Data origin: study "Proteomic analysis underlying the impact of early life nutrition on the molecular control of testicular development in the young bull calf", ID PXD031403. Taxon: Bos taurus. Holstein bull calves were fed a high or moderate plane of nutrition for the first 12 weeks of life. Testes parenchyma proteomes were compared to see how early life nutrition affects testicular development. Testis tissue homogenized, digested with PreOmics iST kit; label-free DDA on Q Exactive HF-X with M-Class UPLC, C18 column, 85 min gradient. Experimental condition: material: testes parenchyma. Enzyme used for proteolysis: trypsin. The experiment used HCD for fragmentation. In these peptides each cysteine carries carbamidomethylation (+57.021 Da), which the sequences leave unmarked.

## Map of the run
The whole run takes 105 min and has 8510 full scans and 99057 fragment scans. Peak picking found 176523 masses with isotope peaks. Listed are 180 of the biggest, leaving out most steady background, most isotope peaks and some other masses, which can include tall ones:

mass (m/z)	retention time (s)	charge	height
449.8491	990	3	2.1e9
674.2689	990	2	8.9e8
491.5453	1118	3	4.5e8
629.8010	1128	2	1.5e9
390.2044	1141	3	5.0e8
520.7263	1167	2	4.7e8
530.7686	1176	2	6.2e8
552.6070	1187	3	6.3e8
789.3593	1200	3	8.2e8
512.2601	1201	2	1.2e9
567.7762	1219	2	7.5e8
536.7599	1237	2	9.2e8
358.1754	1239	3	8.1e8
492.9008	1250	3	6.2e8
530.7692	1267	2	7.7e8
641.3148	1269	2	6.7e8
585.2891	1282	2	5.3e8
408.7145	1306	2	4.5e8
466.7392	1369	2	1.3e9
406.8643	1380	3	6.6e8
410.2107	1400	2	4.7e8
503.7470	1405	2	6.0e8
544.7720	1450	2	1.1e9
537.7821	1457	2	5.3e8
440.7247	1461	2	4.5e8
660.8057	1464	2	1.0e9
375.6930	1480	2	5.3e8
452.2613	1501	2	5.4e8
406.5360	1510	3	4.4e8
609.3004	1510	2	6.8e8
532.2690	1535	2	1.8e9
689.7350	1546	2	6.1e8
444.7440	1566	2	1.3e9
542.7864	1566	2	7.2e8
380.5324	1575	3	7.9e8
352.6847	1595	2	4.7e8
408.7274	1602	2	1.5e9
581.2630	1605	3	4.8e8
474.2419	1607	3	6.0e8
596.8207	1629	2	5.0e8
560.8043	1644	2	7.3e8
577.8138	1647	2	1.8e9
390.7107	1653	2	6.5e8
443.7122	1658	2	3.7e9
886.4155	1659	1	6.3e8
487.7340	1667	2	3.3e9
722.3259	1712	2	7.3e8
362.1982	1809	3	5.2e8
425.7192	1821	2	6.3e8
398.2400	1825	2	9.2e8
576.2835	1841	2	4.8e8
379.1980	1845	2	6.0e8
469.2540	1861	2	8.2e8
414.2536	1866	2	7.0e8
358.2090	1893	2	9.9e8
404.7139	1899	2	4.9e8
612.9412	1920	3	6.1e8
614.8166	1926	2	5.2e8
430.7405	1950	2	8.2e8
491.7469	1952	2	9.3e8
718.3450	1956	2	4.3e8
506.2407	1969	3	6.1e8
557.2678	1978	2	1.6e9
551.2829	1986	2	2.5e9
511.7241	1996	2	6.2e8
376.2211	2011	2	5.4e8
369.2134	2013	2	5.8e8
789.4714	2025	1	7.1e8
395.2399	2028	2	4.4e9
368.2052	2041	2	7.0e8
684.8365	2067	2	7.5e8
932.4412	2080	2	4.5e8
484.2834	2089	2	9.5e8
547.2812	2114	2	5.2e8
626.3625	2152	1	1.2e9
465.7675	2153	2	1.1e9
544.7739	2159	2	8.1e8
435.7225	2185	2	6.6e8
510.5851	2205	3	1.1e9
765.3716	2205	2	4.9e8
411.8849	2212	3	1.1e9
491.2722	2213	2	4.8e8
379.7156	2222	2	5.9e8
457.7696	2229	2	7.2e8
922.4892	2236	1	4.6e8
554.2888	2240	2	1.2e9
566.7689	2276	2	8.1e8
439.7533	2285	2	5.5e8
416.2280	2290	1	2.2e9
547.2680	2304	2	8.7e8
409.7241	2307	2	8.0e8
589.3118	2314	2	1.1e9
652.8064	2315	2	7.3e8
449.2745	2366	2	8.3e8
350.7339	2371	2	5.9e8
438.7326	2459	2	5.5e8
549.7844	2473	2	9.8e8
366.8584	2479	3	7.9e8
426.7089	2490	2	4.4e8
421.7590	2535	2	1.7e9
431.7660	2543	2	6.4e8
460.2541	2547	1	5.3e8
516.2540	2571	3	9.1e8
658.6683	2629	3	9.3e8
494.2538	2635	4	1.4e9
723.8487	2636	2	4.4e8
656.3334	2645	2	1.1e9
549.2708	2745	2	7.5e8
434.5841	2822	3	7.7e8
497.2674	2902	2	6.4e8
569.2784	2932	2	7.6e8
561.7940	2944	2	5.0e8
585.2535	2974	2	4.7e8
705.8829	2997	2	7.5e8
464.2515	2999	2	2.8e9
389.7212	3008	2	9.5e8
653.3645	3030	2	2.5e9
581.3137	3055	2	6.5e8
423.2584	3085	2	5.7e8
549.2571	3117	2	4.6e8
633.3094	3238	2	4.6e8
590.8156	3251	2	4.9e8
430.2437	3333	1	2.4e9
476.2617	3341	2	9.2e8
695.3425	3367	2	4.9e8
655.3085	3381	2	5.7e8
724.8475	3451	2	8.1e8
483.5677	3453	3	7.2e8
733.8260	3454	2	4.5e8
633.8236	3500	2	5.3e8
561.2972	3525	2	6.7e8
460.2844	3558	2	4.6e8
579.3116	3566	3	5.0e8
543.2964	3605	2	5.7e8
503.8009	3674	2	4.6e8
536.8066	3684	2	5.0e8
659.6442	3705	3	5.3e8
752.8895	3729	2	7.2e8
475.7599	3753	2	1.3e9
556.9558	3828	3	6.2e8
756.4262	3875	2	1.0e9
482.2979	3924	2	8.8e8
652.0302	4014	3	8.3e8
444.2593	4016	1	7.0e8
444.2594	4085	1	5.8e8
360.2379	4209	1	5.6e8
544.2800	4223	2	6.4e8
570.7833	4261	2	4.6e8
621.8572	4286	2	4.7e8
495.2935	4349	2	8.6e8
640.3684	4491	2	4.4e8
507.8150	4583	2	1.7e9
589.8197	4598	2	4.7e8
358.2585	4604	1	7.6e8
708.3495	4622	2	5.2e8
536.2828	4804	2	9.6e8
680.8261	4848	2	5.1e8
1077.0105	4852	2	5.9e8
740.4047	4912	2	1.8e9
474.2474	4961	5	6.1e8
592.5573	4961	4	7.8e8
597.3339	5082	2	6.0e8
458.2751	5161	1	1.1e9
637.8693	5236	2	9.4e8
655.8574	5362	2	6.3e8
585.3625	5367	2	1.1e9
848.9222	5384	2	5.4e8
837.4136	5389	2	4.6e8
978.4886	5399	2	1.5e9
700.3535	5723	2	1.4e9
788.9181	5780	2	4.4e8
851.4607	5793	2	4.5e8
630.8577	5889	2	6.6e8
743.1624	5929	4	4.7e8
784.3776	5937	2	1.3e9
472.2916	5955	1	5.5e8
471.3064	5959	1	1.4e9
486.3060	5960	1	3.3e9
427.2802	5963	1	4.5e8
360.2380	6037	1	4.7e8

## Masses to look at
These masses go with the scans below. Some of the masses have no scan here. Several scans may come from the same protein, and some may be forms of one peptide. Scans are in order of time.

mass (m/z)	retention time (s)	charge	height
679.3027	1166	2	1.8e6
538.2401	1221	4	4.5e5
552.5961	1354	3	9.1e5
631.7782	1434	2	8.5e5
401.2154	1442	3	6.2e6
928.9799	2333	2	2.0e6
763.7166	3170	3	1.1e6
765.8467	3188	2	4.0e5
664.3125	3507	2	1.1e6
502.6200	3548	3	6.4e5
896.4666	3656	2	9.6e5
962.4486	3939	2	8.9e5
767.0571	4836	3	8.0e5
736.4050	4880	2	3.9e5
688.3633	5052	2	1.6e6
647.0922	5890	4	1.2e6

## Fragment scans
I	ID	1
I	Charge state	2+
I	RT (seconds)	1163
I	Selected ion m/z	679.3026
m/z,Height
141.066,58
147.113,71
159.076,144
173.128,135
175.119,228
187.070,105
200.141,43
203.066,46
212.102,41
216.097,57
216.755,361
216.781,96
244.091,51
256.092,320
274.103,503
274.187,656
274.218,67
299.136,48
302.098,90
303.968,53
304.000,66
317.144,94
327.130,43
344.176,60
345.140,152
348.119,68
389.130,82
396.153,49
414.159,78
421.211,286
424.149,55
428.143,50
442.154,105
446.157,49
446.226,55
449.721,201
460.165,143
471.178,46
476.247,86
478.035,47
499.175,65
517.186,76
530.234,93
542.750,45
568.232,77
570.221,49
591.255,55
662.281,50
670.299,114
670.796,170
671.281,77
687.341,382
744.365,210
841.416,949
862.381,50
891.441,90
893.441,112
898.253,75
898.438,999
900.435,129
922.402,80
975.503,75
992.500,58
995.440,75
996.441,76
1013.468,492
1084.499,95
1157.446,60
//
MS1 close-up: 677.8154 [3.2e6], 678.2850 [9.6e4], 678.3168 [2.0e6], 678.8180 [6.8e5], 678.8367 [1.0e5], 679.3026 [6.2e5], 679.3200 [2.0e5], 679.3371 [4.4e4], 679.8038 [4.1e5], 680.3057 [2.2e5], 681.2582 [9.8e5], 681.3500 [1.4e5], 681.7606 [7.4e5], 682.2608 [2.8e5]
Call: ASDADGPGPNSDVR (0.99)
From: Protocadherin-16 (DCHS1, A0AAA9S2A5)
Ion assignments:
898.438 y9+
841.416 y8+
274.187 y2+
274.103 b3+
1013.468 y10+
687.341 y6+
256.092 b3-H2O+
421.211 y8++
175.119 y1+
744.365 y7+
449.721 y9++
670.796 prec-H2O++ isotope
345.140 b4+
159.076 b2+
460.165 b5+
670.299 prec-H2O++
442.154 b5-H2O+
187.070 int DA
1084.499 y11+
317.144 a4+
302.098 int DAD
476.247 y4+
389.130 int SDAD
414.159 int PNSD
568.232 int PGPNSD
517.186 b6+
996.441 y10-NH3+
499.175 b6-H2O+
141.066 b2-H2O+
244.091 int ADG
299.136 int PNS
203.066 int SD
542.750 y11++
327.130 b4-H2O+
212.102 int PN

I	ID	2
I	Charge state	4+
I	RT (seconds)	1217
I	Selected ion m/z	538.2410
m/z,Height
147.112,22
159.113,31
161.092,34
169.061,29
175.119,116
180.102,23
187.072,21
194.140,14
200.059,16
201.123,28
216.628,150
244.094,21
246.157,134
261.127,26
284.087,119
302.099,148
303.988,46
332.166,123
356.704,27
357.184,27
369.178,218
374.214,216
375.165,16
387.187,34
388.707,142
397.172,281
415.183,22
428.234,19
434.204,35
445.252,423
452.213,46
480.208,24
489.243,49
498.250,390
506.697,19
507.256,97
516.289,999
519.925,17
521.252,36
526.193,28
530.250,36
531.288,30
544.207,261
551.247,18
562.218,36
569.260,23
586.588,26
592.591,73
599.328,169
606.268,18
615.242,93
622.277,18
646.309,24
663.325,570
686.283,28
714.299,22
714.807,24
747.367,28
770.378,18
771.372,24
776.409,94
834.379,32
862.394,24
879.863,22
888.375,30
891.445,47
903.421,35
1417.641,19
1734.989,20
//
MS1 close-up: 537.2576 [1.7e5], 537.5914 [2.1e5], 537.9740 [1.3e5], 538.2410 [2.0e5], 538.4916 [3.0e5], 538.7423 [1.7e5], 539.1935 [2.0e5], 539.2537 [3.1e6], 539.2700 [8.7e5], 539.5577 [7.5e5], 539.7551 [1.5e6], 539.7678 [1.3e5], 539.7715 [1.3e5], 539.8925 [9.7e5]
Call: TSSVPNHSEPDHDTDAGVER (0.90)
From: Vir like m6A methyltransferase associated (VIRMA, A0A3Q1MKW0)
Ion assignments:
397.172 b8-NH3++
175.119 y1+
592.591 y16+++
161.092 a2+
531.288 y5+
888.375 y16++
747.367 y7+
714.807 y13++ isotope
862.394 y8+
646.309 y6+
569.260 b6-NH3+
879.863 y16-NH3++
714.299 y13++
606.268 y11++

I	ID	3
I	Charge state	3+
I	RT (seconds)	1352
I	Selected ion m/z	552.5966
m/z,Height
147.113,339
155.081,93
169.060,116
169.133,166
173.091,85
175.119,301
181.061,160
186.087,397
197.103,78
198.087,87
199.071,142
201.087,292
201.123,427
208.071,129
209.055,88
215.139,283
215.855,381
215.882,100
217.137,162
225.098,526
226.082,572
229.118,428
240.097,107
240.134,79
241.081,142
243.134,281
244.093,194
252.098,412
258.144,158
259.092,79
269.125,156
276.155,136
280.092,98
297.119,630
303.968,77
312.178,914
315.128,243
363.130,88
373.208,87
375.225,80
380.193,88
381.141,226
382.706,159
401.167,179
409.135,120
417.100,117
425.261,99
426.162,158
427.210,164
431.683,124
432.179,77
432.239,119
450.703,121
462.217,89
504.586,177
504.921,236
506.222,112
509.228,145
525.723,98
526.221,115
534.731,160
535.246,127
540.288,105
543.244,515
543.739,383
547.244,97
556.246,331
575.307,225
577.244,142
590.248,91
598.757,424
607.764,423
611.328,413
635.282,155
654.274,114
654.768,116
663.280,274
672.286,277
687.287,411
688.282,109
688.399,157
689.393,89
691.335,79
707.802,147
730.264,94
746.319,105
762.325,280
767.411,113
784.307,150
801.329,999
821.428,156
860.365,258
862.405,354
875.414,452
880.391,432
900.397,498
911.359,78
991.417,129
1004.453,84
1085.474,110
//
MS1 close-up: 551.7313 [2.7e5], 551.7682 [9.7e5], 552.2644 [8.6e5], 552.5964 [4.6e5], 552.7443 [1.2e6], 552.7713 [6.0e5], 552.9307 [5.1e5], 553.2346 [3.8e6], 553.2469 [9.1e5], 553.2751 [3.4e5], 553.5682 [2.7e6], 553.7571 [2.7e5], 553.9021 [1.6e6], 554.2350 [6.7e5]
Call: QQQDTSNSGVADIHR (0.90)
From: Transcription activation suppressor (TASOR, A0AAA9S166)
Ion assignments:
312.178 y2+
611.328 y5+
175.119 y1+
767.411 y7+
688.282 b6+
240.097 b2-NH3+
540.288 y4+
425.261 y3+

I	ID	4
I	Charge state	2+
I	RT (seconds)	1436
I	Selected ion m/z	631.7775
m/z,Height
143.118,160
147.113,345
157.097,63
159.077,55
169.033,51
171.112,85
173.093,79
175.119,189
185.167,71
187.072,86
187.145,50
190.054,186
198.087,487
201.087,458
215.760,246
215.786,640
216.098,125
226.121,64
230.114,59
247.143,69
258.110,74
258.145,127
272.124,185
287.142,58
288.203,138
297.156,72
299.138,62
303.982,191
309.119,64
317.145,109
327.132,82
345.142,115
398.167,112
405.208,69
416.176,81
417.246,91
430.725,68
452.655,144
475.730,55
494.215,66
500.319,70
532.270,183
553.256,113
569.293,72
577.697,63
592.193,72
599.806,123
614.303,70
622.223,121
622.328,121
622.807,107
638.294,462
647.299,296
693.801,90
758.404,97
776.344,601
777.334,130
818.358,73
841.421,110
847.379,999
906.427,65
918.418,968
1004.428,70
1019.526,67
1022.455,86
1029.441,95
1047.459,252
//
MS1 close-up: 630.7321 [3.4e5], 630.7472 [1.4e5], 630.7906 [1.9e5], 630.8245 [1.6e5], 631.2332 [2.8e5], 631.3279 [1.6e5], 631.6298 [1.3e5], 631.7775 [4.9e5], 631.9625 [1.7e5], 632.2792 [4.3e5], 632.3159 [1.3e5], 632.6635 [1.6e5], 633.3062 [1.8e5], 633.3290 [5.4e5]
Call: GSAEAAEDDEIR (0.99)
From: Protocadherin-16 (DCHS1, A0AAA9S2A5)
Ion assignments:
847.379 y7+
918.418 y8+
776.344 y6+
198.087 b3-H2O+
201.087 int AE
647.299 y5+
1047.459 y9+
175.119 y1+
272.124 int AEA
532.270 y4+
288.203 y2+
216.098 b3+
345.142 b4+
398.167 b5-H2O+
317.145 a4+
1029.441 y9-H2O+
417.246 y3+
327.132 b4-H2O+
416.176 b5+
173.093 int AE-CO
159.077 int SA

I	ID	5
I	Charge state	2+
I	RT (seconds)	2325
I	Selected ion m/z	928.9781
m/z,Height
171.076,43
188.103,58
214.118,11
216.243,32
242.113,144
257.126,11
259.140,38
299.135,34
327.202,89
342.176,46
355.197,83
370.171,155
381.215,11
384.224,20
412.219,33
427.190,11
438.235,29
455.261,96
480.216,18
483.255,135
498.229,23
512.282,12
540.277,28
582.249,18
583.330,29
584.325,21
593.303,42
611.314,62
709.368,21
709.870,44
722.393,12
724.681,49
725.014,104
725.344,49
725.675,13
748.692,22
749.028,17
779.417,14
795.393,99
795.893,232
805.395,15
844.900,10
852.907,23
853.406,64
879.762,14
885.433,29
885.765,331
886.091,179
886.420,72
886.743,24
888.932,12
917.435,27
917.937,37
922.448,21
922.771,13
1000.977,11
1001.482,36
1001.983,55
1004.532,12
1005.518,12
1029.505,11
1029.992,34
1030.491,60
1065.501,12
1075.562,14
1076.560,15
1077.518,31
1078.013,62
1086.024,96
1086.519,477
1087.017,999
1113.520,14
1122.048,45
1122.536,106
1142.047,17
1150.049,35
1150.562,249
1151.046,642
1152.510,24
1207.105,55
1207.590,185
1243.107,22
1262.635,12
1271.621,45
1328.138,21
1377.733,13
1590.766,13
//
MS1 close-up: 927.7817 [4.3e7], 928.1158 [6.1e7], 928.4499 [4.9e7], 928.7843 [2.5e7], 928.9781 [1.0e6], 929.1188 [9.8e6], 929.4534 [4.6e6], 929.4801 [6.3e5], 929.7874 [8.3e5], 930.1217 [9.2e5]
Call: unknown

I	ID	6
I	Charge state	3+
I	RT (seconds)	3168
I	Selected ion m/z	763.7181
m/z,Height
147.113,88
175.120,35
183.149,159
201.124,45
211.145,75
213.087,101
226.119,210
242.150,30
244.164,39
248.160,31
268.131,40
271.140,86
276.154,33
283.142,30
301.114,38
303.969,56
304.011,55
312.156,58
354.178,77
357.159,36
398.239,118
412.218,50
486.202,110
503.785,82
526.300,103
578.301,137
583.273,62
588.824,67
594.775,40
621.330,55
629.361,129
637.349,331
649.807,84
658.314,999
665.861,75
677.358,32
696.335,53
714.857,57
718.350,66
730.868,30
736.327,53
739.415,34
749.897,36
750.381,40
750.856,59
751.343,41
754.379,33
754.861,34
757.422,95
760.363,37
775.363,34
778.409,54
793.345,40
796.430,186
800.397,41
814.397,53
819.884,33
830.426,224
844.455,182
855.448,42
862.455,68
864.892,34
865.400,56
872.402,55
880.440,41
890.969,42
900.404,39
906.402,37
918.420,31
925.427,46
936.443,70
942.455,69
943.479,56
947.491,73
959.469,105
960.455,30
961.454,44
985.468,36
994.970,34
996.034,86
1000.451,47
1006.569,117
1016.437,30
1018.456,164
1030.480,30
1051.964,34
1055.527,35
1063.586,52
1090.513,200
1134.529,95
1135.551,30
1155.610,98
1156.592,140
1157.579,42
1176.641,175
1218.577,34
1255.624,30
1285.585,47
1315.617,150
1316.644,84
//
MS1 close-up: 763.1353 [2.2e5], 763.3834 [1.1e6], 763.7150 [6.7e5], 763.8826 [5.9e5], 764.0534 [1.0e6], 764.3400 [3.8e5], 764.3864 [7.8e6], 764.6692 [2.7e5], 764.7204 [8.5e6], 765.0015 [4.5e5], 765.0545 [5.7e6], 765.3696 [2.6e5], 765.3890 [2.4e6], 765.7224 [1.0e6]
Call: GPQAPAVEGEPTPDVSGAPVASAGK (0.90)
From: ATP binding cassette subfamily D member 1 (ABCD1, Q2KJ57)
Ion assignments:
844.455 y10+
578.301 y13++
629.361 y7+
959.469 y21-H2O++
1155.610 y13+
757.422 y9+
1134.529 b12+
147.113 y1+
354.178 b4+
936.443 b10+
621.330 b7+
750.381 b8+
739.415 y9-H2O+
677.358 y15++
918.420 b10-H2O+
283.142 b3+

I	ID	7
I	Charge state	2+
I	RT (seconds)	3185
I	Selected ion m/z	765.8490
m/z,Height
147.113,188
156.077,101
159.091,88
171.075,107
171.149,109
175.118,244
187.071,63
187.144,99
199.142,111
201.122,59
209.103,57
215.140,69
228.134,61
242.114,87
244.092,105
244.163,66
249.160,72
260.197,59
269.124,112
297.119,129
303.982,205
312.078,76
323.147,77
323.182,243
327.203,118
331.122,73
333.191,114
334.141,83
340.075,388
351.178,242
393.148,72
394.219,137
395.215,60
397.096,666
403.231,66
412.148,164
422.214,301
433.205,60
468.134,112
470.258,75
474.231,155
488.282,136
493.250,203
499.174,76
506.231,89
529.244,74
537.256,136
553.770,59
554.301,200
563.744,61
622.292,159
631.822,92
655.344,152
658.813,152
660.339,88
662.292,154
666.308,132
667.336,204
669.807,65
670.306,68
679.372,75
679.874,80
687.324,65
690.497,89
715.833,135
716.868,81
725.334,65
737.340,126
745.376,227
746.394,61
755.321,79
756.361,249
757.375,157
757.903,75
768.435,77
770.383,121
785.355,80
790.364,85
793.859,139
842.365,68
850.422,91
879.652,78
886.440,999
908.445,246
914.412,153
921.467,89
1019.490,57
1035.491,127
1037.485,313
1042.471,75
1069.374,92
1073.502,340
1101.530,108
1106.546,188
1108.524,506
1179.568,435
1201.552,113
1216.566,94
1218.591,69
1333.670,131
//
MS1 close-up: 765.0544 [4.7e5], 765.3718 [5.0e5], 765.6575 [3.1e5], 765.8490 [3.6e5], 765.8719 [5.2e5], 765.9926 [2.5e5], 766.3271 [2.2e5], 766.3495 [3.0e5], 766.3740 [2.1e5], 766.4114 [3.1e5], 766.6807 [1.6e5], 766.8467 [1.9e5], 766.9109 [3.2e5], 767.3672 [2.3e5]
Call: EGGADSQPEWALDR (0.90)
From: Transmembrane prolyl 4-hydroxylase (P4HTM, F1N3W9)
Ion assignments:
886.440 y7+
175.118 y1+
412.148 b5-H2O+
297.119 b4-H2O+
1101.530 y9+
244.092 b3+
1216.566 y10+
660.339 y5+
159.091 W immonium
499.174 b6-H2O+
403.231 y3+
187.071 b2+
Probable co-eluting peptide: VGGHAAEYGAEALER, 2+, precursor 765.37. Ions: b4+ 351.178, b5+ 422.214, y4+ 488.282, b6+ 493.250, b7+ 622.292, b8+ 785.355, y8+ 908.445, y9+ 1037.485, y10+ 1108.524, y11+ 1179.568

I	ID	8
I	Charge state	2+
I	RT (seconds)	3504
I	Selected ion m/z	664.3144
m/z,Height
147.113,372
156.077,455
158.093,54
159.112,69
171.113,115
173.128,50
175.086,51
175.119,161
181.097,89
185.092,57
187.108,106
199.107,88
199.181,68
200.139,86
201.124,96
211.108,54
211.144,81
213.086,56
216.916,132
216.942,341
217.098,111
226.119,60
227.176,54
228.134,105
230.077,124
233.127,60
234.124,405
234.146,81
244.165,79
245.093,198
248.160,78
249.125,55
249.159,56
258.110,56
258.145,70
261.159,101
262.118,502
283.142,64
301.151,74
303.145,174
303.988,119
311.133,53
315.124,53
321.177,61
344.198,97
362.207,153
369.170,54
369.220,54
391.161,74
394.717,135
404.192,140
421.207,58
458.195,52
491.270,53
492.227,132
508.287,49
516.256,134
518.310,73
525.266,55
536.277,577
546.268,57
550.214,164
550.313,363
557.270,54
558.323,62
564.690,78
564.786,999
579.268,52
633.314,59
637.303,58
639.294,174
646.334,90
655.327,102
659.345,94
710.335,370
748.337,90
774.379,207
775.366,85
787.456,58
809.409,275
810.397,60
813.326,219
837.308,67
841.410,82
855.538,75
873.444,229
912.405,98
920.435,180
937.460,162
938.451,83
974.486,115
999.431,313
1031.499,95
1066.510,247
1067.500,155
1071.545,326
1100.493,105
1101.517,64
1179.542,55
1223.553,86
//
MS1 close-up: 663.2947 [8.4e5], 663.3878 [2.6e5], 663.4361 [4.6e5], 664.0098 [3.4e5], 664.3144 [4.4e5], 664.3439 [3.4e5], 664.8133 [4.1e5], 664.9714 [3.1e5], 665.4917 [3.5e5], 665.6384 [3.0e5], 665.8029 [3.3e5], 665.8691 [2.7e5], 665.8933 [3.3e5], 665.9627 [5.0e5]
Call: NFEQVAFDETK (0.99)
From: protein disulfide-isomerase (PDIA2, F1N602)
Ion assignments:
262.118 b2+
234.124 a2+
147.113 y1+
710.335 y6+
809.409 y7+
1066.510 y9+
245.093 b2-NH3+
920.435 y8-NH3+
639.294 y5+
937.460 y8+
492.227 y4+
248.160 y2+
391.161 b3+

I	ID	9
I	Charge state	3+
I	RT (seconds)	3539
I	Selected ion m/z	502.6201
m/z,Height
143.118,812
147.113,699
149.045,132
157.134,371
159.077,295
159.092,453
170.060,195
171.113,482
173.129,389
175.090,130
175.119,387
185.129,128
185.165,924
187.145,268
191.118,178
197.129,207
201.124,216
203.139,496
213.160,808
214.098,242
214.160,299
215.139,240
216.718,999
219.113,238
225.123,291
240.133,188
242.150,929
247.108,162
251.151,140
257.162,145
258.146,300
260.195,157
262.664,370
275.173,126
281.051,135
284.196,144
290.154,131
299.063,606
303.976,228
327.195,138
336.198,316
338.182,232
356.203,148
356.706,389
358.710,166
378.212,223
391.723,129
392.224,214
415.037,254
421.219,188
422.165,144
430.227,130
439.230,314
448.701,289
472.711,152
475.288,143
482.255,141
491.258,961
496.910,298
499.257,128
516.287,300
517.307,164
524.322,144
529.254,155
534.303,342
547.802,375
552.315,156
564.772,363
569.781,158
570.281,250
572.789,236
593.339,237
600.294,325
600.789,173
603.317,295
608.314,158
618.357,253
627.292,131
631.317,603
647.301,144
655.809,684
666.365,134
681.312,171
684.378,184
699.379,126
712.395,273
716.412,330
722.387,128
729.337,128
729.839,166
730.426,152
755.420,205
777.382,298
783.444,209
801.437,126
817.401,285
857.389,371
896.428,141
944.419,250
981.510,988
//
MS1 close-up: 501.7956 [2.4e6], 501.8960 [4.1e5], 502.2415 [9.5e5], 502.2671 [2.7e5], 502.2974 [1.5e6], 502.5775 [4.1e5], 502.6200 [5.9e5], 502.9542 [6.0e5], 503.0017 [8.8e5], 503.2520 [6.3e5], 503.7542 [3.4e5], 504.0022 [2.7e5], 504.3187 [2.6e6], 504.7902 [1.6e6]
Call: AVLQIPEHTALGTR (0.99)
From: Protocadherin-16 (DCHS1, A0AAA9S2A5)
Ion assignments:
981.510 y9+
491.258 y9++
143.118 a2+
171.113 b2+
175.119 y1+
547.802 y10++
603.317 y11-NH3++
618.357 y6+
378.212 y7++
755.420 y7+
517.307 y5+
284.196 b3+
482.255 y9-H2O++
666.365 b13++

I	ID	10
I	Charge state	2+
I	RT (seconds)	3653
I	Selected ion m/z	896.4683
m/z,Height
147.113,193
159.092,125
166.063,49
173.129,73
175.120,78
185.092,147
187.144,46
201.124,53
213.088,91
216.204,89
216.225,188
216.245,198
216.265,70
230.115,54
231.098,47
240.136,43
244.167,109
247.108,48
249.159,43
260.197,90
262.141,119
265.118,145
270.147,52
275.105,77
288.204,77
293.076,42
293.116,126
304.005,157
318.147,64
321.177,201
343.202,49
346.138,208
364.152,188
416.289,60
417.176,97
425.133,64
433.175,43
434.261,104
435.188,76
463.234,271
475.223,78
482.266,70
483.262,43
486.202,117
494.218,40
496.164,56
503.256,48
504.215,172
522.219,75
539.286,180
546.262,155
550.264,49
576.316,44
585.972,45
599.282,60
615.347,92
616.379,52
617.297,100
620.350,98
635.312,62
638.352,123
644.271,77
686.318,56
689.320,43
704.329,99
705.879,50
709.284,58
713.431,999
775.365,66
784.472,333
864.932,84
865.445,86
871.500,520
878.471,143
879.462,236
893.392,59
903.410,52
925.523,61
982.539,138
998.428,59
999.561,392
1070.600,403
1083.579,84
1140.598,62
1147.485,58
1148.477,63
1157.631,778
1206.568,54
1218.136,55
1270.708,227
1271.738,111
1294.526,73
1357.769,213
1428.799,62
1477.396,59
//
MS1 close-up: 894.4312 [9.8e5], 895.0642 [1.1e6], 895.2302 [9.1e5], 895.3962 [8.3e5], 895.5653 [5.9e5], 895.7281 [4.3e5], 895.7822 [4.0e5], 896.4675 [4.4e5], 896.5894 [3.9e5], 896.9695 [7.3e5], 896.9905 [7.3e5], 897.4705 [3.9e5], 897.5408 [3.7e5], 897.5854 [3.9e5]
Call: EYAASLSAQSAPGTAVLR (0.99)
From: Protocadherin-16 (DCHS1, A0AAA9S2A5)
Ion assignments:
713.431 y7+
1157.631 y12+
871.500 y9+
1070.600 y11+
999.561 y10+
784.472 y8+
1270.708 y13+
346.138 b3-H2O+
364.152 b3+
504.215 b5-H2O+
265.118 a2+
982.539 y10-NH3+
293.116 b2+
617.297 b6-H2O+
704.329 b7-H2O+
417.176 b4-H2O+
175.120 y1+
288.204 y2+
275.105 b2-H2O+
435.188 b4+
522.219 b5+
173.129 int SL-CO
775.365 b8-H2O+
635.312 b6+
1140.598 y12-NH3+
1428.799 y15+
230.115 int AAS
201.124 int SL
616.379 y6+
343.202 int AASL

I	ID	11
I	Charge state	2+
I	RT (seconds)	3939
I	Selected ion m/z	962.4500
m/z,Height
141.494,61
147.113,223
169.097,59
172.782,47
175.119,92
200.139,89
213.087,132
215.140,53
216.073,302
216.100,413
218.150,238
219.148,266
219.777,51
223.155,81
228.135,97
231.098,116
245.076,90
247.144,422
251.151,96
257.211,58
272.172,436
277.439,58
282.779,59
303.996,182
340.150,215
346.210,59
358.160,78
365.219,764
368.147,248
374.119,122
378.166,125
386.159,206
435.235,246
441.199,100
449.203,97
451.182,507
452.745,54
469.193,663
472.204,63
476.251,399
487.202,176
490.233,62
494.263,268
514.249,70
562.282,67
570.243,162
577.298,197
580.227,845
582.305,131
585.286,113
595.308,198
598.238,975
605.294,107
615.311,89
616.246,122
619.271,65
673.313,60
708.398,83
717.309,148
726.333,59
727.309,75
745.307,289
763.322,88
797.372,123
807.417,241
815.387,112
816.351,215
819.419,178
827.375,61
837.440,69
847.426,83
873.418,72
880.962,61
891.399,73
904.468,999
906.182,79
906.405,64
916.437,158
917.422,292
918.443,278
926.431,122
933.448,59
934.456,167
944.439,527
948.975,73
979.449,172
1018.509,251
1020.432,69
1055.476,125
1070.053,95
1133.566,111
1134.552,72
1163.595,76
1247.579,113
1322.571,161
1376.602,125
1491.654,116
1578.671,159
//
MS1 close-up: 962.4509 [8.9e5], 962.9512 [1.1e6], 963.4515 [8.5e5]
Call: VFVSDENDNPPQFYPR (0.99)
From: Protocadherin-16 (DCHS1, A0AAA9S2A5)
Ion assignments:
904.468 y7+
272.172 y2+
247.144 b2+
219.148 a2+
1018.509 y8+
435.235 y3+
807.417 y6+
1578.671 y13+
582.305 y4+
1491.654 y12+
1247.579 y10+
449.203 int FVSD
175.119 y1+
1020.432 b9+
346.210 b3+

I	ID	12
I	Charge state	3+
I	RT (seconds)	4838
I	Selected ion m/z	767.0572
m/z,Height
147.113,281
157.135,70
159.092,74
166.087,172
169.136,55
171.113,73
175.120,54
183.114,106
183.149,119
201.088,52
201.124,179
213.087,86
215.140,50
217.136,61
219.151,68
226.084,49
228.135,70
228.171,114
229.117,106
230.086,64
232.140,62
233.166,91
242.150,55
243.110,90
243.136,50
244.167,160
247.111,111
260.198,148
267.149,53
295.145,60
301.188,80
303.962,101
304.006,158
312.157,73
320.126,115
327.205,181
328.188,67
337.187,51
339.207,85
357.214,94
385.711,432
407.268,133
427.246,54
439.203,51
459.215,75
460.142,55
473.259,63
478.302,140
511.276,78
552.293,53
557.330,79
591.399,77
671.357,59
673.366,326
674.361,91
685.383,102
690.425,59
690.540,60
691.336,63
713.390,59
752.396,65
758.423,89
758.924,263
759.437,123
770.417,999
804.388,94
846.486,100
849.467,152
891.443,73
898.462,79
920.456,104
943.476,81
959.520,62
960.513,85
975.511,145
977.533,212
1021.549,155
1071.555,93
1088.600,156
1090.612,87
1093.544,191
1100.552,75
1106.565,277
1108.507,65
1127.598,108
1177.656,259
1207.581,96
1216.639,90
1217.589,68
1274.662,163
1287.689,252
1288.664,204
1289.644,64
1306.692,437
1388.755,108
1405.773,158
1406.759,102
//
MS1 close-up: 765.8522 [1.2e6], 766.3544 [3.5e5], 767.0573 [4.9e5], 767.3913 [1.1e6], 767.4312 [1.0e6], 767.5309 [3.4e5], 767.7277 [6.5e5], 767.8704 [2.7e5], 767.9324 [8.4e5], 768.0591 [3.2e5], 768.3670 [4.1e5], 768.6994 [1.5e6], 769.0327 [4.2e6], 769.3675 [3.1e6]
Call: LSEEPTFLAVAENQPPGTSVGR (0.90)
From: Protocadherin-16 (DCHS1, A0AAA9S2A5)
Ion assignments:
770.417 y8+
385.711 y8++
673.366 y7+
1093.544 y21++
201.124 b2+
183.114 b2-H2O+
804.388 b7+
898.462 y9+
459.215 b4+
312.157 b3-H2O+
752.396 y8-H2O+
232.140 y2+
242.150 int AVA
175.120 y1+
337.187 y7++
Probable co-eluting peptide: KVESLQEEIAFLK, 2+, precursor 767.43. Ions: y1+ 147.113, b2+ 228.171, y2+ 260.198, b3+ 357.214, y3+ 407.268, y4+ 478.302, b5+ 557.330, b8+ 943.476, y8+ 977.533, y9+ 1090.612, b10+ 1127.598, y10+ 1177.656, b11+ 1274.662, y11+ 1306.692

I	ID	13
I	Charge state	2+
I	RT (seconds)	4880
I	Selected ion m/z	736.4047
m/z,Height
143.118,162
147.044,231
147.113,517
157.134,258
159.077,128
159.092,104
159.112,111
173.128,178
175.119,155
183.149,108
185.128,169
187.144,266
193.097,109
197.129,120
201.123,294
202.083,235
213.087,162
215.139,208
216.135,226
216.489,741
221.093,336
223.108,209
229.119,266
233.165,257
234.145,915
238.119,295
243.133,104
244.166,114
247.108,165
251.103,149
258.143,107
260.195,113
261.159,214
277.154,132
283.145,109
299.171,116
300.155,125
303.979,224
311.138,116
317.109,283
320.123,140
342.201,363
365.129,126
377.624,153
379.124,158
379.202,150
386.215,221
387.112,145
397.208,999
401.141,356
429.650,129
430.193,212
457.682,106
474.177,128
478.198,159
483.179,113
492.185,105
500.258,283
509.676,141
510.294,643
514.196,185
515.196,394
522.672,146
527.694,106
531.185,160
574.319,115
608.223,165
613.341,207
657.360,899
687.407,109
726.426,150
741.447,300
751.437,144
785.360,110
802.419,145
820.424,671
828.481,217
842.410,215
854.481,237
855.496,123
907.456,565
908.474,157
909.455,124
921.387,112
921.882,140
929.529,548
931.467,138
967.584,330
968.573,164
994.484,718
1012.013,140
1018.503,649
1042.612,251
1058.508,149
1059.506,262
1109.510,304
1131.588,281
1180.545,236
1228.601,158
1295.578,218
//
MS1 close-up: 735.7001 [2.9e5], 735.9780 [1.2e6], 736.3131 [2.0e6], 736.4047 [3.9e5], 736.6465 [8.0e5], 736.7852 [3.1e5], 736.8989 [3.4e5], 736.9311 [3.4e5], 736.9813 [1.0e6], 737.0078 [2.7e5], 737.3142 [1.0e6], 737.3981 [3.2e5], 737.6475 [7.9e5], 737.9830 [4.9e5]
Call: NSDLLTSPDVGLLK (0.90)
From: Transcription factor Jun (JUN, O77627)
Ion assignments:
929.529 y9+
147.113 y1+
741.447 y7+
317.109 b3+
1042.612 y10+
202.083 b2+
828.481 y8+
430.193 b4+
260.195 y2+
Probable co-eluting peptide: LDIISEDIGELQK, 2+, precursor 736.90. Ions: b2+ 229.119, b3+ 342.201, y5+ 574.319, y6+ 687.407, y8+ 931.467, y9+ 1018.503, y10+ 1131.588

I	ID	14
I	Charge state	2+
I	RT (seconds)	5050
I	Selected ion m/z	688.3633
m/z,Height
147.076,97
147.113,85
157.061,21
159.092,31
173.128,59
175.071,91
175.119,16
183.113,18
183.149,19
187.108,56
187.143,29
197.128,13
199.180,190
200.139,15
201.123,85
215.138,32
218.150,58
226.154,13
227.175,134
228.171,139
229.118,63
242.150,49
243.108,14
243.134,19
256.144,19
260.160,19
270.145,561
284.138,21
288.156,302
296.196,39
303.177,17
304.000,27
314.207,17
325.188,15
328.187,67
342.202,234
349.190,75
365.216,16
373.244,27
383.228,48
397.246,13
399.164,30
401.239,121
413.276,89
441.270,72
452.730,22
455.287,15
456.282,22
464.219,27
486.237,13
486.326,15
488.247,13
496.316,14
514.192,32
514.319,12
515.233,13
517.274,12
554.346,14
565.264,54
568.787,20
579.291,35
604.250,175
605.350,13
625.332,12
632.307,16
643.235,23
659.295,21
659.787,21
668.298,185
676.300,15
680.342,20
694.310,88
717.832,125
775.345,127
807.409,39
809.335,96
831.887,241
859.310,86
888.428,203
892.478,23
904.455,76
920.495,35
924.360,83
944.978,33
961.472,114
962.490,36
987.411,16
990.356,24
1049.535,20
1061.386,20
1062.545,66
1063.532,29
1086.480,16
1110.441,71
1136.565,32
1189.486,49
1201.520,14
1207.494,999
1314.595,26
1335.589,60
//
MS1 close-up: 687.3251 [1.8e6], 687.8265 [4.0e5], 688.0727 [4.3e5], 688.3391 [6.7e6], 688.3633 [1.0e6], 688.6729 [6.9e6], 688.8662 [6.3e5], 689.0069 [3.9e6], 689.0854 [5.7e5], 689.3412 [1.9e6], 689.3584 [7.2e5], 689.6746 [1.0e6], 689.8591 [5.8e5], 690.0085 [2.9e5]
Call: LSLTGPLDFEQR (0.90)
From: Protocadherin-16 (DCHS1, A0AAA9S2A5)
Ion assignments:
961.472 y8+
694.310 y5+
201.123 b2+
904.455 y7+
173.128 a2+
296.196 b3-H2O+
579.291 y4+
452.730 y7++
183.113 b2-H2O+
314.207 b3+
303.177 y2+
175.119 y1+
676.300 y5-H2O+
397.246 b4-H2O+
Probable co-eluting peptide: SSILLDVKPWDDETDMAK, 3+, precursor 688.34. Ions: y1+ 147.113, b2+ 175.071, y2+ 218.150, b3+ 288.156, y3+ 349.190, b4+ 401.239, y4+ 464.219, y5+ 565.264, y7+ 809.335, y8+ 924.360, y9+ 1110.441, y10+ 1207.494, y11+ 1335.589

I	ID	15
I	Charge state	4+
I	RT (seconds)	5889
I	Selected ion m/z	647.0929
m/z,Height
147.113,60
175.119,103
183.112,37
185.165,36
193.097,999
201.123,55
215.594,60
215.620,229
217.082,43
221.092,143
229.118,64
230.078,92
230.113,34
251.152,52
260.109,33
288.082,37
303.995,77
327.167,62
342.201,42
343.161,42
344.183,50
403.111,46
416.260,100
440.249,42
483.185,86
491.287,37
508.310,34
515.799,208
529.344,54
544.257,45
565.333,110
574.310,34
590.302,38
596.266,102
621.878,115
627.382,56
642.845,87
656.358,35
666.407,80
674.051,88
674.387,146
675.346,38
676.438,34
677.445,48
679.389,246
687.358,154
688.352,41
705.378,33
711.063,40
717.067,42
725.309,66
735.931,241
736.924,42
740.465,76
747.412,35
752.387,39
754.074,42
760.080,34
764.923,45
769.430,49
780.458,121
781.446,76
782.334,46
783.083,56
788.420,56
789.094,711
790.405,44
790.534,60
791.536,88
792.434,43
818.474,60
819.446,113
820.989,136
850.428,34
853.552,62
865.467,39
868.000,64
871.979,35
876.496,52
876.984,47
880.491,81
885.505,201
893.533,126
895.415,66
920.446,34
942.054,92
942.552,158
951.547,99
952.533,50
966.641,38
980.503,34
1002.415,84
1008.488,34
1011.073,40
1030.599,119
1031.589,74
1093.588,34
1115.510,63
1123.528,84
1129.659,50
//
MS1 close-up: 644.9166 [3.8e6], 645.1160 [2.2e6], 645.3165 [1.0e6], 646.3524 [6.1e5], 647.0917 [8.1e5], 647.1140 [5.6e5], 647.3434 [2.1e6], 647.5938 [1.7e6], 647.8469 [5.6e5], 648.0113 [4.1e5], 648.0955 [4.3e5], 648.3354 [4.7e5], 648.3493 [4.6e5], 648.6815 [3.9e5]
Call: GYSEEHLEGILDIVHLNHILQR (0.99)
From: ATP binding cassette subfamily D member 1 (ABCD1, Q2KJ57)
Ion assignments:
193.097 a2+
789.094 y20+++
679.389 y11++
735.931 y12++
515.799 y8++
885.505 y15++
942.552 y16++ isotope
674.387 y17+++ isotope
221.092 b2+
820.989 y14++
893.533 y7+
780.458 y6+
1030.599 y8+
621.878 y10++
565.333 y9++
175.119 y1+
416.260 y3+
942.054 y16++
674.051 y17+++
642.845 prec-NH3++++
483.185 int SEEH
1002.415 b9+
666.407 y5+
229.118 int LD
1115.510 b10+
201.123 int LD-CO
529.344 y4+
251.152 int HL
876.496 y7-NH3+
1129.659 y9+
876.984 y15-NH3++
217.082 int SE
717.067 y18+++
342.201 int ILD
760.080 y19+++

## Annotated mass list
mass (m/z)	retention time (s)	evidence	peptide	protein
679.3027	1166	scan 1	ASDADGPGPNSDVR	DCHS1
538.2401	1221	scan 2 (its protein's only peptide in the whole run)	TSSVPNHSEPDHDTDAGVER	VIRMA (rests on one peptide)
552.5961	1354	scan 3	QQQDTSNSGVADIHR	TASOR
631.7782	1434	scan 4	GSAEAAEDDEIR	DCHS1
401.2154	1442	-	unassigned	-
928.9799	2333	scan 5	unassigned	-
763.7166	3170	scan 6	GPQAPAVEGEPTPDVSGAPVASAGK	ABCD1
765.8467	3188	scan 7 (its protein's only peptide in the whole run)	EGGADSQPEWALDR	P4HTM (rests on one peptide)
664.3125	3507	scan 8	NFEQVAFDETK	PDIA2
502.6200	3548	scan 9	AVLQIPEHTALGTR	DCHS1
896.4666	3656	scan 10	EYAASLSAQSAPGTAVLR	DCHS1
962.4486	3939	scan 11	VFVSDENDNPPQFYPR	DCHS1
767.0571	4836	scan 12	LSEEPTFLAVAENQPPGTSVGR	DCHS1
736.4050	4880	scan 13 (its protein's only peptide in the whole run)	NSDLLTSPDVGLLK	JUN (rests on one peptide)
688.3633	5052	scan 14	LSLTGPLDFEQR	DCHS1
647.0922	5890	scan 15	GYSEEHLEGILDIVHLNHILQR	ABCD1

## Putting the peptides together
- Scans 1, 4, 9, 10, 11, 12 and 14: 7 peptides of Protocadherin-16 (DCHS1, A0AAA9S2A5). These scans cover residues 225-238, 750-783, 1182-1203, 1537-1550, 2408-2419 and 3111-3122 of its 3375 residues.
- Scans 6 and 15: 2 peptides of ATP binding cassette subfamily D member 1 (ABCD1, Q2KJ57). These scans cover residues 45-69 and 575-596 of its 737 residues.